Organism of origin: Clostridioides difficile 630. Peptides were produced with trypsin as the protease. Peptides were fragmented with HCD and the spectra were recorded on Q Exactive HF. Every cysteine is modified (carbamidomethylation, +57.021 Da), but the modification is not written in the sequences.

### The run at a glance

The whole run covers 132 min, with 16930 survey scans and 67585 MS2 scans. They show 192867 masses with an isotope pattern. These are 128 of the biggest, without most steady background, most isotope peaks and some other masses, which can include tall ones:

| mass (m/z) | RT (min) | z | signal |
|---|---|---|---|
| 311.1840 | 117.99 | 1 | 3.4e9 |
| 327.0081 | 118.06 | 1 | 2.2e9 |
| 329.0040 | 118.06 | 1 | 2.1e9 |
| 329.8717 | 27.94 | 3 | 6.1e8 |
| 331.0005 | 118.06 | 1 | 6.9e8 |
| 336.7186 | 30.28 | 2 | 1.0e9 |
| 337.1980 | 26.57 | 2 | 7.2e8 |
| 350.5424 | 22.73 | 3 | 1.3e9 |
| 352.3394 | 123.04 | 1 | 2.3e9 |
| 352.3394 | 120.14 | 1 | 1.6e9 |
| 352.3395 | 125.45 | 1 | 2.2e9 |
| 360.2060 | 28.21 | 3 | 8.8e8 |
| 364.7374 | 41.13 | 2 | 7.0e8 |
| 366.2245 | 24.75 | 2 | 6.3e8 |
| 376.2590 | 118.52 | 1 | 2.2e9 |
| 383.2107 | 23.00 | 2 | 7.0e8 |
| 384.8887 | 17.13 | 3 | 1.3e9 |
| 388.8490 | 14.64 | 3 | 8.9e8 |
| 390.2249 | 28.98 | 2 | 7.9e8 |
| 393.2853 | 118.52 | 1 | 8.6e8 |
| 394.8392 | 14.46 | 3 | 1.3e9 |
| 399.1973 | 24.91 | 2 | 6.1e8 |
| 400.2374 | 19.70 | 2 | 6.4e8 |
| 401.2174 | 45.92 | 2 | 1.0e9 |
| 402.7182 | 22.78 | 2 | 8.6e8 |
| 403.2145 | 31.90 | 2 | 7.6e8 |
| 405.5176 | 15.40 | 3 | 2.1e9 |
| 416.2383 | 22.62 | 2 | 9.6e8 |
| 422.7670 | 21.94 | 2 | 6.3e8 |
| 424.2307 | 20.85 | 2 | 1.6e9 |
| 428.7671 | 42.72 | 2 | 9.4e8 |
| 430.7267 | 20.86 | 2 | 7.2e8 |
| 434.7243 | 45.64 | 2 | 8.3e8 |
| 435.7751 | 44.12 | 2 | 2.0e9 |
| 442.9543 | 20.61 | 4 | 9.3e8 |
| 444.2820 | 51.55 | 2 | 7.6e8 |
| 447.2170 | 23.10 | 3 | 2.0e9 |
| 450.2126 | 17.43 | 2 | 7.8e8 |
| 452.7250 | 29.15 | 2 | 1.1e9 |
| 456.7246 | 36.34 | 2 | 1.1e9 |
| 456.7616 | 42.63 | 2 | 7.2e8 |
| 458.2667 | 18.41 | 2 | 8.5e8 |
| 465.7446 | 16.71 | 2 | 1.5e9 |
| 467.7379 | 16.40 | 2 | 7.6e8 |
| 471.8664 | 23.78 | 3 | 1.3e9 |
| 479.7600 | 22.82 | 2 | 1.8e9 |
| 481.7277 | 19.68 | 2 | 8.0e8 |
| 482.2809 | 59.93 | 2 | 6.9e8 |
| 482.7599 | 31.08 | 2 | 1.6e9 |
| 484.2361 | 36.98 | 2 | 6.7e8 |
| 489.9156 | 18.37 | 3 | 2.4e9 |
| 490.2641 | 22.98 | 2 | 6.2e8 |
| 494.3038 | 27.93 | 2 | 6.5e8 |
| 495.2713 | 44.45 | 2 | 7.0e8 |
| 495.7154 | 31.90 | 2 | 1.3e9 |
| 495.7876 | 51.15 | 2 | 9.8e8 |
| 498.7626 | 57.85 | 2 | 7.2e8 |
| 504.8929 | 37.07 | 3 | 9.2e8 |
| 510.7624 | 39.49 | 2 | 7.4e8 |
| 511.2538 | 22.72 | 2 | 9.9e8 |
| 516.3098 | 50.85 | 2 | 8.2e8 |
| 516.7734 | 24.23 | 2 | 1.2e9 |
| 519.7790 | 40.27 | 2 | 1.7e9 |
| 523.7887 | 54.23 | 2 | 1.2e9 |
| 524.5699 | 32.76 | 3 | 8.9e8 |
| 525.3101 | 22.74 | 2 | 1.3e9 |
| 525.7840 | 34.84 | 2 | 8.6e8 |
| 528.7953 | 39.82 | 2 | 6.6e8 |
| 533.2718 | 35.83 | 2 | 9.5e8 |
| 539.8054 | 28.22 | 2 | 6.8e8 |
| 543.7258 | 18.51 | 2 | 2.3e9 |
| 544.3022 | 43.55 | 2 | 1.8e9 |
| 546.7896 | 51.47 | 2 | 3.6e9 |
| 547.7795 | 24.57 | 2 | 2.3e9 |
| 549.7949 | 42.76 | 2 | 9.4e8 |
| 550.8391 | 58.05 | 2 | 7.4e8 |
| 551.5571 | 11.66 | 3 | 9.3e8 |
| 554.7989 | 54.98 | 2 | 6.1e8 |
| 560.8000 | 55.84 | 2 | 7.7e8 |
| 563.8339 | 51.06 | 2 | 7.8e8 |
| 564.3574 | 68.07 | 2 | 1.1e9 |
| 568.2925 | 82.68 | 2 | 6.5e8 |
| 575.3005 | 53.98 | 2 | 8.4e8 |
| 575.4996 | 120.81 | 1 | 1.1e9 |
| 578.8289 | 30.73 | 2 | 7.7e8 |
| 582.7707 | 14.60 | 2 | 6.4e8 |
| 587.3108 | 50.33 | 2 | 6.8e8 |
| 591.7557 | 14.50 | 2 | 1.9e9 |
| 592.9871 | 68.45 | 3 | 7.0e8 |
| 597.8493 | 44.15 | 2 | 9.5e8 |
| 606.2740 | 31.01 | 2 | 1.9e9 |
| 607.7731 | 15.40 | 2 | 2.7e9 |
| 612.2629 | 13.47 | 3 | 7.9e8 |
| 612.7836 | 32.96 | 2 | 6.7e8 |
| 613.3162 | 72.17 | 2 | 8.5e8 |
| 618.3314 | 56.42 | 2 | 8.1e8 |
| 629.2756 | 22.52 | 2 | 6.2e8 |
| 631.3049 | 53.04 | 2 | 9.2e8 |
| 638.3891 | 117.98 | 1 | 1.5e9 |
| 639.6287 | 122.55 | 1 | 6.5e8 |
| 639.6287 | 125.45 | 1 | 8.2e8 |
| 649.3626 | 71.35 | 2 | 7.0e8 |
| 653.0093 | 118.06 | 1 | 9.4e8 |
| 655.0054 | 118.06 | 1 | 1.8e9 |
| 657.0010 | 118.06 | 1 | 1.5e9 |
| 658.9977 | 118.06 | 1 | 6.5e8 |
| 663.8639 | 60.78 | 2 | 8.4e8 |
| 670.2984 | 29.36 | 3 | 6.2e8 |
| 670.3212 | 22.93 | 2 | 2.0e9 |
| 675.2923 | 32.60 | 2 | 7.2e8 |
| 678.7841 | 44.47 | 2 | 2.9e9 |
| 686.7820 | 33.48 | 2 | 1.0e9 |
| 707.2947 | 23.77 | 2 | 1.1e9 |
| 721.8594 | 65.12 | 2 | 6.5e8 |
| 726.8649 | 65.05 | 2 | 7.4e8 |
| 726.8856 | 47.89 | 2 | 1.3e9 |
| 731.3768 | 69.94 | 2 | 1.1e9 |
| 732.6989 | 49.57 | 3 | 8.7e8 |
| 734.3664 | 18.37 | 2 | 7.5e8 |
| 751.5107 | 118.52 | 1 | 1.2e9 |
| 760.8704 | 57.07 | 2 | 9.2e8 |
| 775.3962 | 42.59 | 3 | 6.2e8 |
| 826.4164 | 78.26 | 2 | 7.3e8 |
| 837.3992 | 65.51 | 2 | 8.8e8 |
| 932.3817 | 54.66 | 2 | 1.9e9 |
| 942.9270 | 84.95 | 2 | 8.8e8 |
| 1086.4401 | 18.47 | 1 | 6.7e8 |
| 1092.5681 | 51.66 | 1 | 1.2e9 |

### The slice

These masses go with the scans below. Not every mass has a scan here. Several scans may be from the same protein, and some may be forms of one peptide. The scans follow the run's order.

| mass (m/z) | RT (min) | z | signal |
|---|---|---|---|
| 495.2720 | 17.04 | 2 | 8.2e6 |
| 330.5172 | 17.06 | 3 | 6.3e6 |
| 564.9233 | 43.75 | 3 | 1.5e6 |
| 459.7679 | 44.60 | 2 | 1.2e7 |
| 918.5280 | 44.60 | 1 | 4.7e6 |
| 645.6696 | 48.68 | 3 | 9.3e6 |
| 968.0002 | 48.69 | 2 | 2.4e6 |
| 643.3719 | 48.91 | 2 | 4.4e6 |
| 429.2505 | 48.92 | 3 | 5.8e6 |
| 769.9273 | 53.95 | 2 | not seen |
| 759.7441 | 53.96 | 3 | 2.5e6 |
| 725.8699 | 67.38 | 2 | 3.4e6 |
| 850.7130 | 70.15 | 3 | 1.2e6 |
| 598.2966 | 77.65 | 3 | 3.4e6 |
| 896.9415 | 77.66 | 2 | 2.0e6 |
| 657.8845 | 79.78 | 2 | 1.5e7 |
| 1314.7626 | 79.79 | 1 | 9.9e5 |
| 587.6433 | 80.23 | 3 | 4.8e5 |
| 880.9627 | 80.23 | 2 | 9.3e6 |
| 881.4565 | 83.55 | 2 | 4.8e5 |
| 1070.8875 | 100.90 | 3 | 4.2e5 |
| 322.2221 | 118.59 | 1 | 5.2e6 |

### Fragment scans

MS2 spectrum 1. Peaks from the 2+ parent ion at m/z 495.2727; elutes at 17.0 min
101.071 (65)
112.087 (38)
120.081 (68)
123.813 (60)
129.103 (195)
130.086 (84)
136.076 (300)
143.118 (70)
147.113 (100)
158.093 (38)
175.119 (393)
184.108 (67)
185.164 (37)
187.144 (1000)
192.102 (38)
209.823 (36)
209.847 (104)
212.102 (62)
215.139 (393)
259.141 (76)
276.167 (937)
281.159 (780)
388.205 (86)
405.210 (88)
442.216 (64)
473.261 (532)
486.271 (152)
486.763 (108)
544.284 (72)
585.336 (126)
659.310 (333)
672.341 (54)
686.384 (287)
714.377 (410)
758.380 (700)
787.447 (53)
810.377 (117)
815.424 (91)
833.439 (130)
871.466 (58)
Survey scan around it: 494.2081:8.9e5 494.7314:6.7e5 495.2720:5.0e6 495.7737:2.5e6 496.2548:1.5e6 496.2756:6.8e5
Sequences that fit:
#1 TLVDRETR | almost certain, 99%
Protein: Alanine--tRNA ligase (alaS, Q18BE7)
Fragment ions: 112.087 -> imm. R-NH3; 158.093 -> y1-NH3; 175.119 -> y1; 187.144 -> a2; 215.139 -> b2; 259.141 -> y2-NH3; 276.167 -> y2; 281.159 -> y4^2+; 388.205 -> y6^2+; 405.210 -> y3; 486.271 -> p-H2O^2+; 486.763 -> p-NH3^2+; 544.284 -> y4-NH3; 585.336 -> b5; 659.310 -> y5-NH3; 686.384 -> a6; 714.377 -> b6; 758.380 -> y6-NH3; 815.424 -> b7; 871.466 -> y7-NH3

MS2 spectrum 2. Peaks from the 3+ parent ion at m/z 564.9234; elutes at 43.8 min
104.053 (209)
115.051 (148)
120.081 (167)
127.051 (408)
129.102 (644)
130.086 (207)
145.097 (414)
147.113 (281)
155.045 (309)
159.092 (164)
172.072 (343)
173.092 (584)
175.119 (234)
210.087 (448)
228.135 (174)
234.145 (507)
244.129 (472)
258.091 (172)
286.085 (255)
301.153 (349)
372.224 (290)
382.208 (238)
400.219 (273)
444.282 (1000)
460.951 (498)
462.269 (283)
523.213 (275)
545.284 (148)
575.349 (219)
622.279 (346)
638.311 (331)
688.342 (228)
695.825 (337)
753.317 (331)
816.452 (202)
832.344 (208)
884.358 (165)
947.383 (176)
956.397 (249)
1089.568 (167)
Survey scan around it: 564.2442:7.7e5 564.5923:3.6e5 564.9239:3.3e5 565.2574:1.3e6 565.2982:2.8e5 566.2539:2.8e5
Sequences that fit:
#1 GNMDGESWKEDPLSK | almost certain, 99%
Protein: Alanine--tRNA ligase (alaS, Q18BE7)
Fragment ions: 104.053 -> imm. M; 129.102 -> y1-H2O; 130.086 -> y1-NH3; 147.113 -> y1; 155.045 -> b2-NH3; 159.092 -> imm. W; 172.072 -> b2; 234.145 -> y2; 286.085 -> b3-NH3; 400.219 -> y7-NH3^2+; 444.282 -> y4; 545.284 -> y9^2+; 638.311 -> y11^2+; 688.342 -> y6; 695.825 -> y12^2+; 816.452 -> y7; 1089.568 -> y9
Likely co-fragmented peptide: TAAMMVGCMR (2+), giving 173.092 -> b2; 175.119 -> y1; 244.129 -> b3; 523.213 -> y4; 622.279 -> y5; 753.317 -> y6; 884.358 -> y7

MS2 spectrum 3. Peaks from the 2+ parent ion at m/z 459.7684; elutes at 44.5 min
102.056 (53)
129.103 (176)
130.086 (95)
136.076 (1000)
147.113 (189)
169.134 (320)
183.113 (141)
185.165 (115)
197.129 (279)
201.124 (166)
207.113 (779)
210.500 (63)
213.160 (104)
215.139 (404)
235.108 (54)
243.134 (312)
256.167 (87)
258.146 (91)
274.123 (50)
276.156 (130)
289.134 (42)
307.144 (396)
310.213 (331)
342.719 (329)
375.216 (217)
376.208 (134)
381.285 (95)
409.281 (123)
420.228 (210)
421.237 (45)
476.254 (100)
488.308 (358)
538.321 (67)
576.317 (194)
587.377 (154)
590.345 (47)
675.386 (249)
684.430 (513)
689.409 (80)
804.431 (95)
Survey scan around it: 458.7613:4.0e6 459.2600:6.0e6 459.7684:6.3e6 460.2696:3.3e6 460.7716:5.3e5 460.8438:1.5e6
Sequences that fit:
#1 AYPVLVEK | highly likely, 85%
Protein: Alanine--tRNA ligase (alaS, Q18BE7)
Fragment ions: 102.056 -> imm. E; 129.103 -> y1-H2O; 130.086 -> y1-NH3; 136.076 -> imm. Y; 147.113 -> y1; 169.134 -> PV-CO internal; 185.165 -> VL-CO internal; 197.129 -> PV internal; 207.113 -> a2; 213.160 -> VL internal; 235.108 -> b2; 258.146 -> y2-H2O; 276.156 -> y2; 310.213 -> PVL internal; 342.719 -> y6^2+; 409.281 -> PVLV internal; 488.308 -> y4; 538.321 -> PVLVE internal; 587.377 -> y5; 684.430 -> y6
Likely co-fragmented peptide: IEVGVICK (2+), giving 243.134 -> b2; 307.144 -> y2; 420.228 -> y3; 576.317 -> y5; 675.386 -> y6; 804.431 -> y7

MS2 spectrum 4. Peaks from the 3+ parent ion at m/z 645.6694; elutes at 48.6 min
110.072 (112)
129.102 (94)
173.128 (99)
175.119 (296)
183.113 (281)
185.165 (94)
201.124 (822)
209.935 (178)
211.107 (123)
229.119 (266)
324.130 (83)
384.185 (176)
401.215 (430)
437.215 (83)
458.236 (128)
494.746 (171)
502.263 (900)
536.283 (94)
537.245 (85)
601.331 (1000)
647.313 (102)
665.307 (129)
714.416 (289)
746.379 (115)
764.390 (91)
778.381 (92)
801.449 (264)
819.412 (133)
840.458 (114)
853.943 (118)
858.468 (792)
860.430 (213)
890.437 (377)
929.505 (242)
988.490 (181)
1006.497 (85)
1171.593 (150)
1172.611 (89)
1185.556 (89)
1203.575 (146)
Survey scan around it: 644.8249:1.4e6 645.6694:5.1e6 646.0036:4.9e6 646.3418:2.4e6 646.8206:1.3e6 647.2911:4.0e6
Sequences that fit:
#1 EVLGEHVNQAGSLVTPER | almost certain, 98%
Protein: Alanine--tRNA ligase (alaS, Q18BE7)
Fragment ions: 110.072 -> imm. H; 175.119 -> y1; 201.124 -> a2; 211.107 -> b2-H2O; 229.119 -> b2; 324.130 -> GEH internal; 384.185 -> y3-NH3; 401.215 -> y3; 437.215 -> LGEH internal; 494.746 -> b9-H2O^2+; 502.263 -> y4; 601.331 -> y5; 647.313 -> b6-H2O; 714.416 -> y6; 746.379 -> b7-H2O; 764.390 -> b7; 801.449 -> y7; 840.458 -> y8-H2O; 853.943 -> y16^2+; 858.468 -> y8; 860.430 -> b8-H2O; 929.505 -> y9; 988.490 -> b9-H2O; 1006.497 -> b9; 1203.575 -> b12-H2O

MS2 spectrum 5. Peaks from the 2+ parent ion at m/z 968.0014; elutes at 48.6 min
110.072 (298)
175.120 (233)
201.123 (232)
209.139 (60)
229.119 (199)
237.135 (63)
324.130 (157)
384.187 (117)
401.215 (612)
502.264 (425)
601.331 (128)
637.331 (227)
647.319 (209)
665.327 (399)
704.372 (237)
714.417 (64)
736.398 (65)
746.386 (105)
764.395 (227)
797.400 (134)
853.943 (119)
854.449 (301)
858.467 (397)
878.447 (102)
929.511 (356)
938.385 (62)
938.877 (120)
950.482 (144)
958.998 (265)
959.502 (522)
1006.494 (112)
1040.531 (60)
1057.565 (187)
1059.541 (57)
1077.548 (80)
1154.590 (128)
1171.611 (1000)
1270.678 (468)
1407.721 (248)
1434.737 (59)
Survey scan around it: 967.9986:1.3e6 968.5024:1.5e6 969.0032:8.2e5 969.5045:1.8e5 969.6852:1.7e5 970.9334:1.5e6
Same neutral mass as scan 4, in a different charge state and at about the same time. Shared peaks include scan 4's y1, y3, y4, y5, y6, y8, y9 and y16^2+.
Sequences that fit:
#1 EVLGEHVNQAGSLVTPER | almost certain, 99%
Protein: Alanine--tRNA ligase (alaS, Q18BE7)
Fragment ions: 110.072 -> imm. H; 175.120 -> y1; 201.123 -> a2; 209.139 -> HV-CO internal; 229.119 -> b2; 237.135 -> HV internal; 324.130 -> GEH internal; 384.187 -> y3-NH3; 401.215 -> y3; 502.264 -> y4; 601.331 -> y5; 637.331 -> a6; 647.319 -> b6-H2O; 665.327 -> b6; 704.372 -> y13^2+; 714.417 -> y6; 736.398 -> a7; 746.386 -> b7-H2O; 764.395 -> b7; 797.400 -> y15^2+; 853.943 -> y16^2+; 858.467 -> y8; 878.447 -> b8; 929.511 -> y9; 958.998 -> p-H2O^2+; 959.502 -> p-NH3^2+; 1006.494 -> b9; 1040.531 -> y10-NH3; 1057.565 -> y10; 1077.548 -> b10; 1154.590 -> y11-NH3; 1171.611 -> y11; 1270.678 -> y12; 1407.721 -> y13

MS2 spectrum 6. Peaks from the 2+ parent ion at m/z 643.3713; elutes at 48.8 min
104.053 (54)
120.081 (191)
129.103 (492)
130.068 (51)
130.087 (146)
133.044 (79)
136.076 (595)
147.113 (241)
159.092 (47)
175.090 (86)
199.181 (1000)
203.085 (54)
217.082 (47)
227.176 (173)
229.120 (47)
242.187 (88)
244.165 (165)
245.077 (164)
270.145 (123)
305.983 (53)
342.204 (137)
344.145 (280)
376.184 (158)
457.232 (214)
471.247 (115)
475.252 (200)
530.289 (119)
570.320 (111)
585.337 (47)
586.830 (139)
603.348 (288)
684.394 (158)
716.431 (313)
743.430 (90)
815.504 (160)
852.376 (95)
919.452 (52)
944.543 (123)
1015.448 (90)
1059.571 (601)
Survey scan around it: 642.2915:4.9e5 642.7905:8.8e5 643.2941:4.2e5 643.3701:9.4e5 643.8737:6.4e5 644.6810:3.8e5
Sequences that fit:
#1 LIDEVIKVNDK | almost certain, 99%
Protein: Alanine--tRNA ligase (alaS, Q18BE7)
Fragment ions: 129.103 -> y1-H2O; 130.087 -> y1-NH3; 147.113 -> y1; 199.181 -> a2; 217.082 -> DE-CO internal; 227.176 -> b2; 229.120 -> ID internal; 242.187 -> IK internal; 245.077 -> DE internal; 342.204 -> b3; 344.145 -> DEV internal; 376.184 -> y3; 457.232 -> IDEV internal; 471.247 -> b4; 475.252 -> y4; 530.289 -> y9^2+; 570.320 -> b5; 585.337 -> y5-H2O; 586.830 -> y10^2+; 603.348 -> y5; 716.431 -> y6; 815.504 -> y7; 944.543 -> y8; 1059.571 -> y9

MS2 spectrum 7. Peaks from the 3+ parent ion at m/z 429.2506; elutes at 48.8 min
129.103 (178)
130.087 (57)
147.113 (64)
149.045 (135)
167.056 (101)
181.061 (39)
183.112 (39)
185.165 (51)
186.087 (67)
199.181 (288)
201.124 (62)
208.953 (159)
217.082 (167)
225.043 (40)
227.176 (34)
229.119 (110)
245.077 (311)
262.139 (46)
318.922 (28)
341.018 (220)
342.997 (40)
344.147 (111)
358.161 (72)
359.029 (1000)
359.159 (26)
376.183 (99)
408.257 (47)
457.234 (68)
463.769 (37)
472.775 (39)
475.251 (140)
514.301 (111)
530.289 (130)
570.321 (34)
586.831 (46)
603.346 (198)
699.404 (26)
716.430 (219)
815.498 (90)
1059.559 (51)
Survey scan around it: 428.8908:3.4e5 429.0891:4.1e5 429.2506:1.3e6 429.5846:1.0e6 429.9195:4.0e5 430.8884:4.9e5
The same neutral mass as scan 6, in a different charge state and at about the same time. Shared peaks include that scan's y1, y3, y4, y5, y6, y7, y9^2+ and y10^2+.
Sequences that fit:
#1 LIDEVIKVNDK | almost certain, 99%
Protein: Alanine--tRNA ligase (alaS, Q18BE7)
Fragment ions: 129.103 -> y1-H2O; 130.087 -> y1-NH3; 147.113 -> y1; 199.181 -> a2; 227.176 -> b2; 262.139 -> y2; 344.147 -> DEV internal; 358.161 -> IDE internal; 359.159 -> y3-NH3; 376.183 -> y3; 408.257 -> y7^2+; 463.769 -> y8-H2O^2+; 472.775 -> y8^2+; 475.251 -> y4; 530.289 -> y9^2+; 586.831 -> y10^2+; 603.346 -> y5; 699.404 -> y6-NH3; 716.430 -> y6; 815.498 -> y7

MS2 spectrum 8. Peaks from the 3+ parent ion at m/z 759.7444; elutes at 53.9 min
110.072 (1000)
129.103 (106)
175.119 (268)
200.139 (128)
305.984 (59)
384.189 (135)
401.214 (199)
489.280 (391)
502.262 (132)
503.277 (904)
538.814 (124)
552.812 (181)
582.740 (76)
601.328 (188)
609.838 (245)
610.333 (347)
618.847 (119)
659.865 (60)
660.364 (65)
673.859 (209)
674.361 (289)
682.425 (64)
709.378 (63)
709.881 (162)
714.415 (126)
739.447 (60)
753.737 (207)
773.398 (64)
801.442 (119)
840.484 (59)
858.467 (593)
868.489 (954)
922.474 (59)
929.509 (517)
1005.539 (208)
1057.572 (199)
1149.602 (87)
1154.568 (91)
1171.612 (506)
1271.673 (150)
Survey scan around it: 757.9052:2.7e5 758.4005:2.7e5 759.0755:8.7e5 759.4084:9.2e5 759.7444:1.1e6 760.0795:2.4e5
Sequences that fit:
#1 ALREVLGEHVNQAGSLVTPER at M+2 | almost certain, 99%
Protein: Alanine--tRNA ligase (alaS, Q18BE7)
Fragment ions: 110.072 -> imm. H; 175.119 -> y1; 384.189 -> y3-NH3; 401.214 -> y3; 502.262 -> y4; 503.277 -> b9^2+; 552.812 -> b10^2+; 601.328 -> y5; 609.838 -> b11^2+; 673.859 -> b12^2+; 674.361 -> b12^2+ M+1; 682.425 -> b6; 709.378 -> b13^2+; 709.881 -> b13^2+ M+1; 714.415 -> y6; 739.447 -> b7; 801.442 -> y7; 858.467 -> y8; 868.489 -> b8; 929.509 -> y9; 1005.539 -> b9; 1057.572 -> y10; 1154.568 -> y11-NH3; 1171.612 -> y11

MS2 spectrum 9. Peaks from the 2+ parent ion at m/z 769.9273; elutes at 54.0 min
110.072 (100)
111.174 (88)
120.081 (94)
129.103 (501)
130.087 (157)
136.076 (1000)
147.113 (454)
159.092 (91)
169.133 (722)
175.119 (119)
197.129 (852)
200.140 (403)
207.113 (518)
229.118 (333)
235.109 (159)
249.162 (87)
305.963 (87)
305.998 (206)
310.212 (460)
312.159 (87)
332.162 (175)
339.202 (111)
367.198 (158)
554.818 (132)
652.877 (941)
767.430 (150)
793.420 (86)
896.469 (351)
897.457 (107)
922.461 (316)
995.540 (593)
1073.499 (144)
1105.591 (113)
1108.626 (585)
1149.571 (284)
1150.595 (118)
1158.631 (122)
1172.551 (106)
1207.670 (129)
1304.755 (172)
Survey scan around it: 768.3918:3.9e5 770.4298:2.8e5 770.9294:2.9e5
Compared with scan 3, the neutral mass is about 620.32 Da heavier. Recurring here: that scan's b2 and y1. Shifted by that mass, divided by the ion's charge: scan 3's y2 to 896.469 (y7 here), y4 to 1108.626 (y9 here), y6 to 1304.755 (y11 here), y6^2+ to 652.877 (y11^2+ here).
Sequences that fit:
#1 AYPVLVEKESYIK | almost certain, 99%
Protein: Alanine--tRNA ligase (alaS, Q18BE7)
Fragment ions: 129.103 -> y1-H2O; 130.087 -> y1-NH3; 136.076 -> imm. Y; 147.113 -> y1; 169.133 -> PV-CO internal; 197.129 -> PV internal; 207.113 -> a2; 229.118 -> VE internal; 235.109 -> b2; 310.212 -> PVL internal; 332.162 -> b3; 554.818 -> y9^2+; 652.877 -> y11^2+; 767.430 -> y6; 896.469 -> y7; 995.540 -> y8; 1108.626 -> y9; 1304.755 -> y11

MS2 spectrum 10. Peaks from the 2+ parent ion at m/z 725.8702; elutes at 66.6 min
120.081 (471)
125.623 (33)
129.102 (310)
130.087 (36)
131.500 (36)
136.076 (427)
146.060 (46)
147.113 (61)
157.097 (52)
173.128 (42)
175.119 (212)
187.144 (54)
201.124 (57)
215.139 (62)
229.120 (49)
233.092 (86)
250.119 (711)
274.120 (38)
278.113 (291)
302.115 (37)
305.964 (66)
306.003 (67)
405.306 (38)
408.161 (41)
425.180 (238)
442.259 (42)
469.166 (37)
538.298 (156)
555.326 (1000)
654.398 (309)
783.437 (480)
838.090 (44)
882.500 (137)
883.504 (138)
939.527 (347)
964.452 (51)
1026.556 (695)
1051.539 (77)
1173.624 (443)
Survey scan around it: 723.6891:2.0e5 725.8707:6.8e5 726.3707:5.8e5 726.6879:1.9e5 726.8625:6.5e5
Sequences that fit:
#1 NYFSGVEVPPSVR | almost certain, 99%
Protein: Alanine--tRNA ligase (alaS, Q18BE7)
Fragment ions: 120.081 -> imm. F; 129.102 -> GV-CO internal; 136.076 -> imm. Y; 157.097 -> GV internal; 175.119 -> y1; 201.124 -> VE-CO internal; 229.120 -> VE internal; 250.119 -> a2; 278.113 -> b2; 408.161 -> b3-NH3; 425.180 -> b3; 538.298 -> y5-NH3; 555.326 -> y5; 654.398 -> y6; 783.437 -> y7; 882.500 -> y8; 883.504 -> y8 M+1; 939.527 -> y9; 1026.556 -> y10; 1173.624 -> y11

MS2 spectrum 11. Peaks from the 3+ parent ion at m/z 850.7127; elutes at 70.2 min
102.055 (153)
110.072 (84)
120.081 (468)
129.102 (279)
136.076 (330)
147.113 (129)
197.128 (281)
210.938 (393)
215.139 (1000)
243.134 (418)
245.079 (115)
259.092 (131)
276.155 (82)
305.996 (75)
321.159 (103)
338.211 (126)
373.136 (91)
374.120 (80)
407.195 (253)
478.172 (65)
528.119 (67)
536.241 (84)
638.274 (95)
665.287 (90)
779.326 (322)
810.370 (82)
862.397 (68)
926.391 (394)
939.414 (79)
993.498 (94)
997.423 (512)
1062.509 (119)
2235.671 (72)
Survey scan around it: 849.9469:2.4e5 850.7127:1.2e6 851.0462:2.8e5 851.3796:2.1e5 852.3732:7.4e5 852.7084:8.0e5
Sequences that fit:
#1 EILEEEHLSVDEEAFNEEMEK at M+1 | almost certain, 99%
Protein: Alanine--tRNA ligase (alaS, Q18BE7)
Fragment ions: 102.055 -> a1; 110.072 -> imm. H; 120.081 -> imm. F; 129.102 -> y1-H2O; 147.113 -> y1; 215.139 -> a2; 243.134 -> b2; 245.079 -> DE internal; 259.092 -> EE internal; 276.155 -> y2; 338.211 -> b3-H2O; 373.136 -> NEE internal; 374.120 -> DEE internal; 407.195 -> y3; 536.241 -> y4; 665.287 -> y5; 779.326 -> y6; 862.397 -> b7-H2O; 926.391 -> y7; 993.498 -> b8; 997.423 -> y8; 1062.509 -> b9-H2O

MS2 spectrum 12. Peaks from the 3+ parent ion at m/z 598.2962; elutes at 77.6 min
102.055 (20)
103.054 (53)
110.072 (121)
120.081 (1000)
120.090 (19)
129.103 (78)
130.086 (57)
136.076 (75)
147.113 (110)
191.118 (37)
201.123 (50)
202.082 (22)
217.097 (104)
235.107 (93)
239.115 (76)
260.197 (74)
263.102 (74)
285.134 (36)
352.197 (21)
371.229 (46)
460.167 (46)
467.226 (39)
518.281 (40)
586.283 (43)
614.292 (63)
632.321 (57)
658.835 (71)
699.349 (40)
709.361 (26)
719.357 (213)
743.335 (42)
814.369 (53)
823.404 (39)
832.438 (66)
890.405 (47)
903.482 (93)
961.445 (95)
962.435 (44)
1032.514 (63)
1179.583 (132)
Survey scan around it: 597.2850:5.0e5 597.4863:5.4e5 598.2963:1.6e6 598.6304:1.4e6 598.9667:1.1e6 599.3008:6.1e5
Sequences that fit:
#1 FDITHFEAISNEELK | almost certain, 99%
Protein: Alanine--tRNA ligase (alaS, Q18BE7)
Fragment ions: 102.055 -> imm. E; 110.072 -> imm. H; 120.081 -> imm. F; 129.103 -> y1-H2O; 130.086 -> y1-NH3; 147.113 -> y1; 201.123 -> IS internal; 202.082 -> SN internal; 235.107 -> a2; 239.115 -> TH internal; 260.197 -> y2; 263.102 -> b2; 285.134 -> HF internal; 352.197 -> ITH internal; 371.229 -> y3-H2O; 460.167 -> SNEE internal; 467.226 -> DITH internal; 518.281 -> y4; 614.292 -> b5; 632.321 -> y5; 658.835 -> y11^2+; 709.361 -> y12^2+; 719.357 -> y6; 823.404 -> y14^2+; 832.438 -> y7; 890.405 -> b7; 903.482 -> y8; 961.445 -> b8; 1032.514 -> y9; 1179.583 -> y10

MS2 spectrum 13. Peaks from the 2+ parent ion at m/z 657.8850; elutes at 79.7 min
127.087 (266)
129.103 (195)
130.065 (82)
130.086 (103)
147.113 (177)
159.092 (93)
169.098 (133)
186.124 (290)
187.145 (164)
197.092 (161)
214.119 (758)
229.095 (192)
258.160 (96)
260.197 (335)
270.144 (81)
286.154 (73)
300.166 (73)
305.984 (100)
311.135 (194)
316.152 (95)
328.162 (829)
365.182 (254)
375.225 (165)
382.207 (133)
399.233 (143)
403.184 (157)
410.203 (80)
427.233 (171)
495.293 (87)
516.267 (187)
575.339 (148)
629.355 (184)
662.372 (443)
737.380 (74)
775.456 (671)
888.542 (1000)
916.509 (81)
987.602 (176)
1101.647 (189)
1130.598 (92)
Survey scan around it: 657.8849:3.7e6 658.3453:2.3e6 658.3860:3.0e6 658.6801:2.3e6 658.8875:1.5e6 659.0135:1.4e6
Sequences that fit:
#1 VNNVILSSLDIK | almost certain, 99%
Protein: Alanine--tRNA ligase (alaS, Q18BE7)
Fragment ions: 129.103 -> y1-H2O; 130.086 -> y1-NH3; 147.113 -> y1; 186.124 -> a2; 197.092 -> b2-NH3; 214.119 -> b2; 229.095 -> NN internal; 260.197 -> y2; 300.166 -> a3; 311.135 -> b3-NH3; 316.152 -> SLD internal; 328.162 -> b3; 375.225 -> y3; 399.233 -> a4; 403.184 -> SSLD internal; 410.203 -> b4-NH3; 427.233 -> b4; 575.339 -> y5; 662.372 -> y6; 775.456 -> y7; 888.542 -> y8; 987.602 -> y9; 1101.647 -> y10

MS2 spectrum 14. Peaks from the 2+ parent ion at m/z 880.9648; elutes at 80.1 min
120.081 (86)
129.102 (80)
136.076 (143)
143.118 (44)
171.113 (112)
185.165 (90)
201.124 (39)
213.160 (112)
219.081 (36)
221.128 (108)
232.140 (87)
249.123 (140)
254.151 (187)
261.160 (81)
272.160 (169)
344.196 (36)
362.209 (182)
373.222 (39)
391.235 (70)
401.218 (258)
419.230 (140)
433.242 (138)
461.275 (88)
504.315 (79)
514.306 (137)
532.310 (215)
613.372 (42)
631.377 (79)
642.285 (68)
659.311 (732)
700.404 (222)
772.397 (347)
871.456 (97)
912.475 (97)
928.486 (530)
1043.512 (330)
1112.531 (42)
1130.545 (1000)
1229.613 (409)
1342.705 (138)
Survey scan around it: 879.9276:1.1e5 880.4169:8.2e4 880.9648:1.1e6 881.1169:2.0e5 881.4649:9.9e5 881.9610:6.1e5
Sequences that fit:
#1 AVTFLVSDGVLPSNEGR | almost certain, 99%
Protein: Alanine--tRNA ligase (alaS, Q18BE7)
Fragment ions: 120.081 -> imm. F; 143.118 -> a2; 171.113 -> b2; 185.165 -> LV-CO internal; 201.124 -> VT internal; 213.160 -> LV internal; 221.128 -> TF-CO internal; 232.140 -> y2; 249.123 -> TF internal; 254.151 -> b3-H2O; 261.160 -> FL internal; 272.160 -> b3; 344.196 -> TFL-H2O internal; 362.209 -> TFL internal; 391.235 -> a4; 401.218 -> b4-H2O; 419.230 -> b4; 461.275 -> VTFL internal; 504.315 -> a5; 514.306 -> b5-H2O; 532.310 -> b5; 613.372 -> b6-H2O; 631.377 -> b6; 642.285 -> y6-NH3; 659.311 -> y6; 700.404 -> b7-H2O; 772.397 -> y7; 871.456 -> y8; 928.486 -> y9; 1043.512 -> y10; 1112.531 -> y11-H2O; 1130.545 -> y11; 1229.613 -> y12; 1342.705 -> y13

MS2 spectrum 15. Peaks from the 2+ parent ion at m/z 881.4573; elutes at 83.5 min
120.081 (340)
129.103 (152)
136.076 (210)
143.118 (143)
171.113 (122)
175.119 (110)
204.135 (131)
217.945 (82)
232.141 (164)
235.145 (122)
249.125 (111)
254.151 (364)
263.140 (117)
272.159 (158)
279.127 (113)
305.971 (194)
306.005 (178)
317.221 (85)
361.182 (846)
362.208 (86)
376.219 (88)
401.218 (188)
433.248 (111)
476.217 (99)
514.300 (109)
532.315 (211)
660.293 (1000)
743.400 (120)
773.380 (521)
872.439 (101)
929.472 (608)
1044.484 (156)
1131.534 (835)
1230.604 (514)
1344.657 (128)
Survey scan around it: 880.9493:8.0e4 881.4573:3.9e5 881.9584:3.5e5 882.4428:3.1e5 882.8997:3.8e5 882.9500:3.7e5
Relative to scan 14, the neutral mass is about 0.99 Da heavier. Shared peaks include scan 14's b2, b3, b5 and y2. Moved by the same mass: scan 14's y6 to 660.293, y7 to 773.380, y8 to 872.439, y9 to 929.472, y10 to 1044.484.
Sequences that fit:
#1 AVTFLVSDGVLPSN[Deamidated]EGR | almost certain, 98%
Protein: Alanine--tRNA ligase (alaS, Q18BE7)
Fragment ions: 120.081 -> imm. F; 143.118 -> a2; 171.113 -> b2; 175.119 -> y1; 232.141 -> y2; 249.125 -> TF internal; 254.151 -> b3-H2O; 272.159 -> b3; 361.182 -> y3; 362.208 -> TFL internal; 401.218 -> b4-H2O; 476.217 -> y4; 514.300 -> b5-H2O; 532.315 -> b5; 660.293 -> y6; 773.380 -> y7; 872.439 -> y8; 929.472 -> y9; 1044.484 -> y10; 1131.534 -> y11; 1230.604 -> y12

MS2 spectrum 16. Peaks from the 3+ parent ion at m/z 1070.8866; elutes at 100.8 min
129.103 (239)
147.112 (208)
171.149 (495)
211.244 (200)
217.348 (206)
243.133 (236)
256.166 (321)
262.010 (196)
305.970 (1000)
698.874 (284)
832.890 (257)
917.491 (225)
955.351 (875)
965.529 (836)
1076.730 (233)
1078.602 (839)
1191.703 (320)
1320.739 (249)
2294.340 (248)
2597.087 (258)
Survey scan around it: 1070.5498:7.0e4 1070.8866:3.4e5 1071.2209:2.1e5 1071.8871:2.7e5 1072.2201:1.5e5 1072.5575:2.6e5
Sequences that fit:
#1 VVGIEEEKFNETIDQGTEILNSYIEVLK at M+1 | about even, 55%
Protein: Alanine--tRNA ligase (alaS, Q18BE7), if the peptide is right
Fragment ions: 129.103 -> y1-H2O; 147.112 -> y1; 171.149 -> a2; 243.133 -> IE internal; 256.166 -> b3; 965.529 -> y8; 1191.703 -> y10; 1320.739 -> y11

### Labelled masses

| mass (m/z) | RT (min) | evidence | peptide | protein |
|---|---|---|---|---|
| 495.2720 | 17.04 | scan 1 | TLVDRETR | alaS |
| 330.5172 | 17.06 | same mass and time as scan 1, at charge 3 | TLVDRETR | alaS |
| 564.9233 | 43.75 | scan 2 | GNMDGESWKEDPLSK | alaS |
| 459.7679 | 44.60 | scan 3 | AYPVLVEK | alaS |
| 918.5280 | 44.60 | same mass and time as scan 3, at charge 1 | AYPVLVEK | alaS |
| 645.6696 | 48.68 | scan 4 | EVLGEHVNQAGSLVTPER | alaS |
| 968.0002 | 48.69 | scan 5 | EVLGEHVNQAGSLVTPER | alaS |
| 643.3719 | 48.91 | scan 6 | LIDEVIKVNDK | alaS |
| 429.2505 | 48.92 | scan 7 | LIDEVIKVNDK | alaS |
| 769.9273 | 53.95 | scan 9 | AYPVLVEKESYIK | alaS |
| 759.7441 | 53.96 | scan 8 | ALREVLGEHVNQAGSLVTPER at M+2 | alaS |
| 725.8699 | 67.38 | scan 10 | NYFSGVEVPPSVR | alaS |
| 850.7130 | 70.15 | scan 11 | EILEEEHLSVDEEAFNEEMEK at M+1 | alaS |
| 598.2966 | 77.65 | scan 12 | FDITHFEAISNEELK | alaS |
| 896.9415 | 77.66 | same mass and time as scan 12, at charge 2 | FDITHFEAISNEELK | alaS |
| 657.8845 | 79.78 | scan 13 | VNNVILSSLDIK | alaS |
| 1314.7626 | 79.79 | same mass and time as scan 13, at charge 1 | VNNVILSSLDIK | alaS |
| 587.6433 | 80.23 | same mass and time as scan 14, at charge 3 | AVTFLVSDGVLPSNEGR | alaS |
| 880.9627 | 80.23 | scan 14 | AVTFLVSDGVLPSNEGR | alaS |
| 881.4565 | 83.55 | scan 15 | AVTFLVSDGVLPSN[Deamidated]EGR | alaS |
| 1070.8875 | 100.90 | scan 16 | VVGIEEEKFNETIDQGTEILNSYIEVLK at M+1 (uncertain) | alaS, if the peptide is right |
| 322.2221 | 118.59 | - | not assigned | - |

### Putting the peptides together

- Scans 1, 2, 3, 4, 5, 6, 7, 8, 9, 10, 11, 12, 13, 14 and 15: 12 peptides of Alanine--tRNA ligase (alaS, Q18BE7). These scans cover residues 50-62, 282-298, 326-349, 406-426, 436-450, 552-559, 575-595, 598-612 and 618-629 of its 879 residues. Scan 16 may belong here too.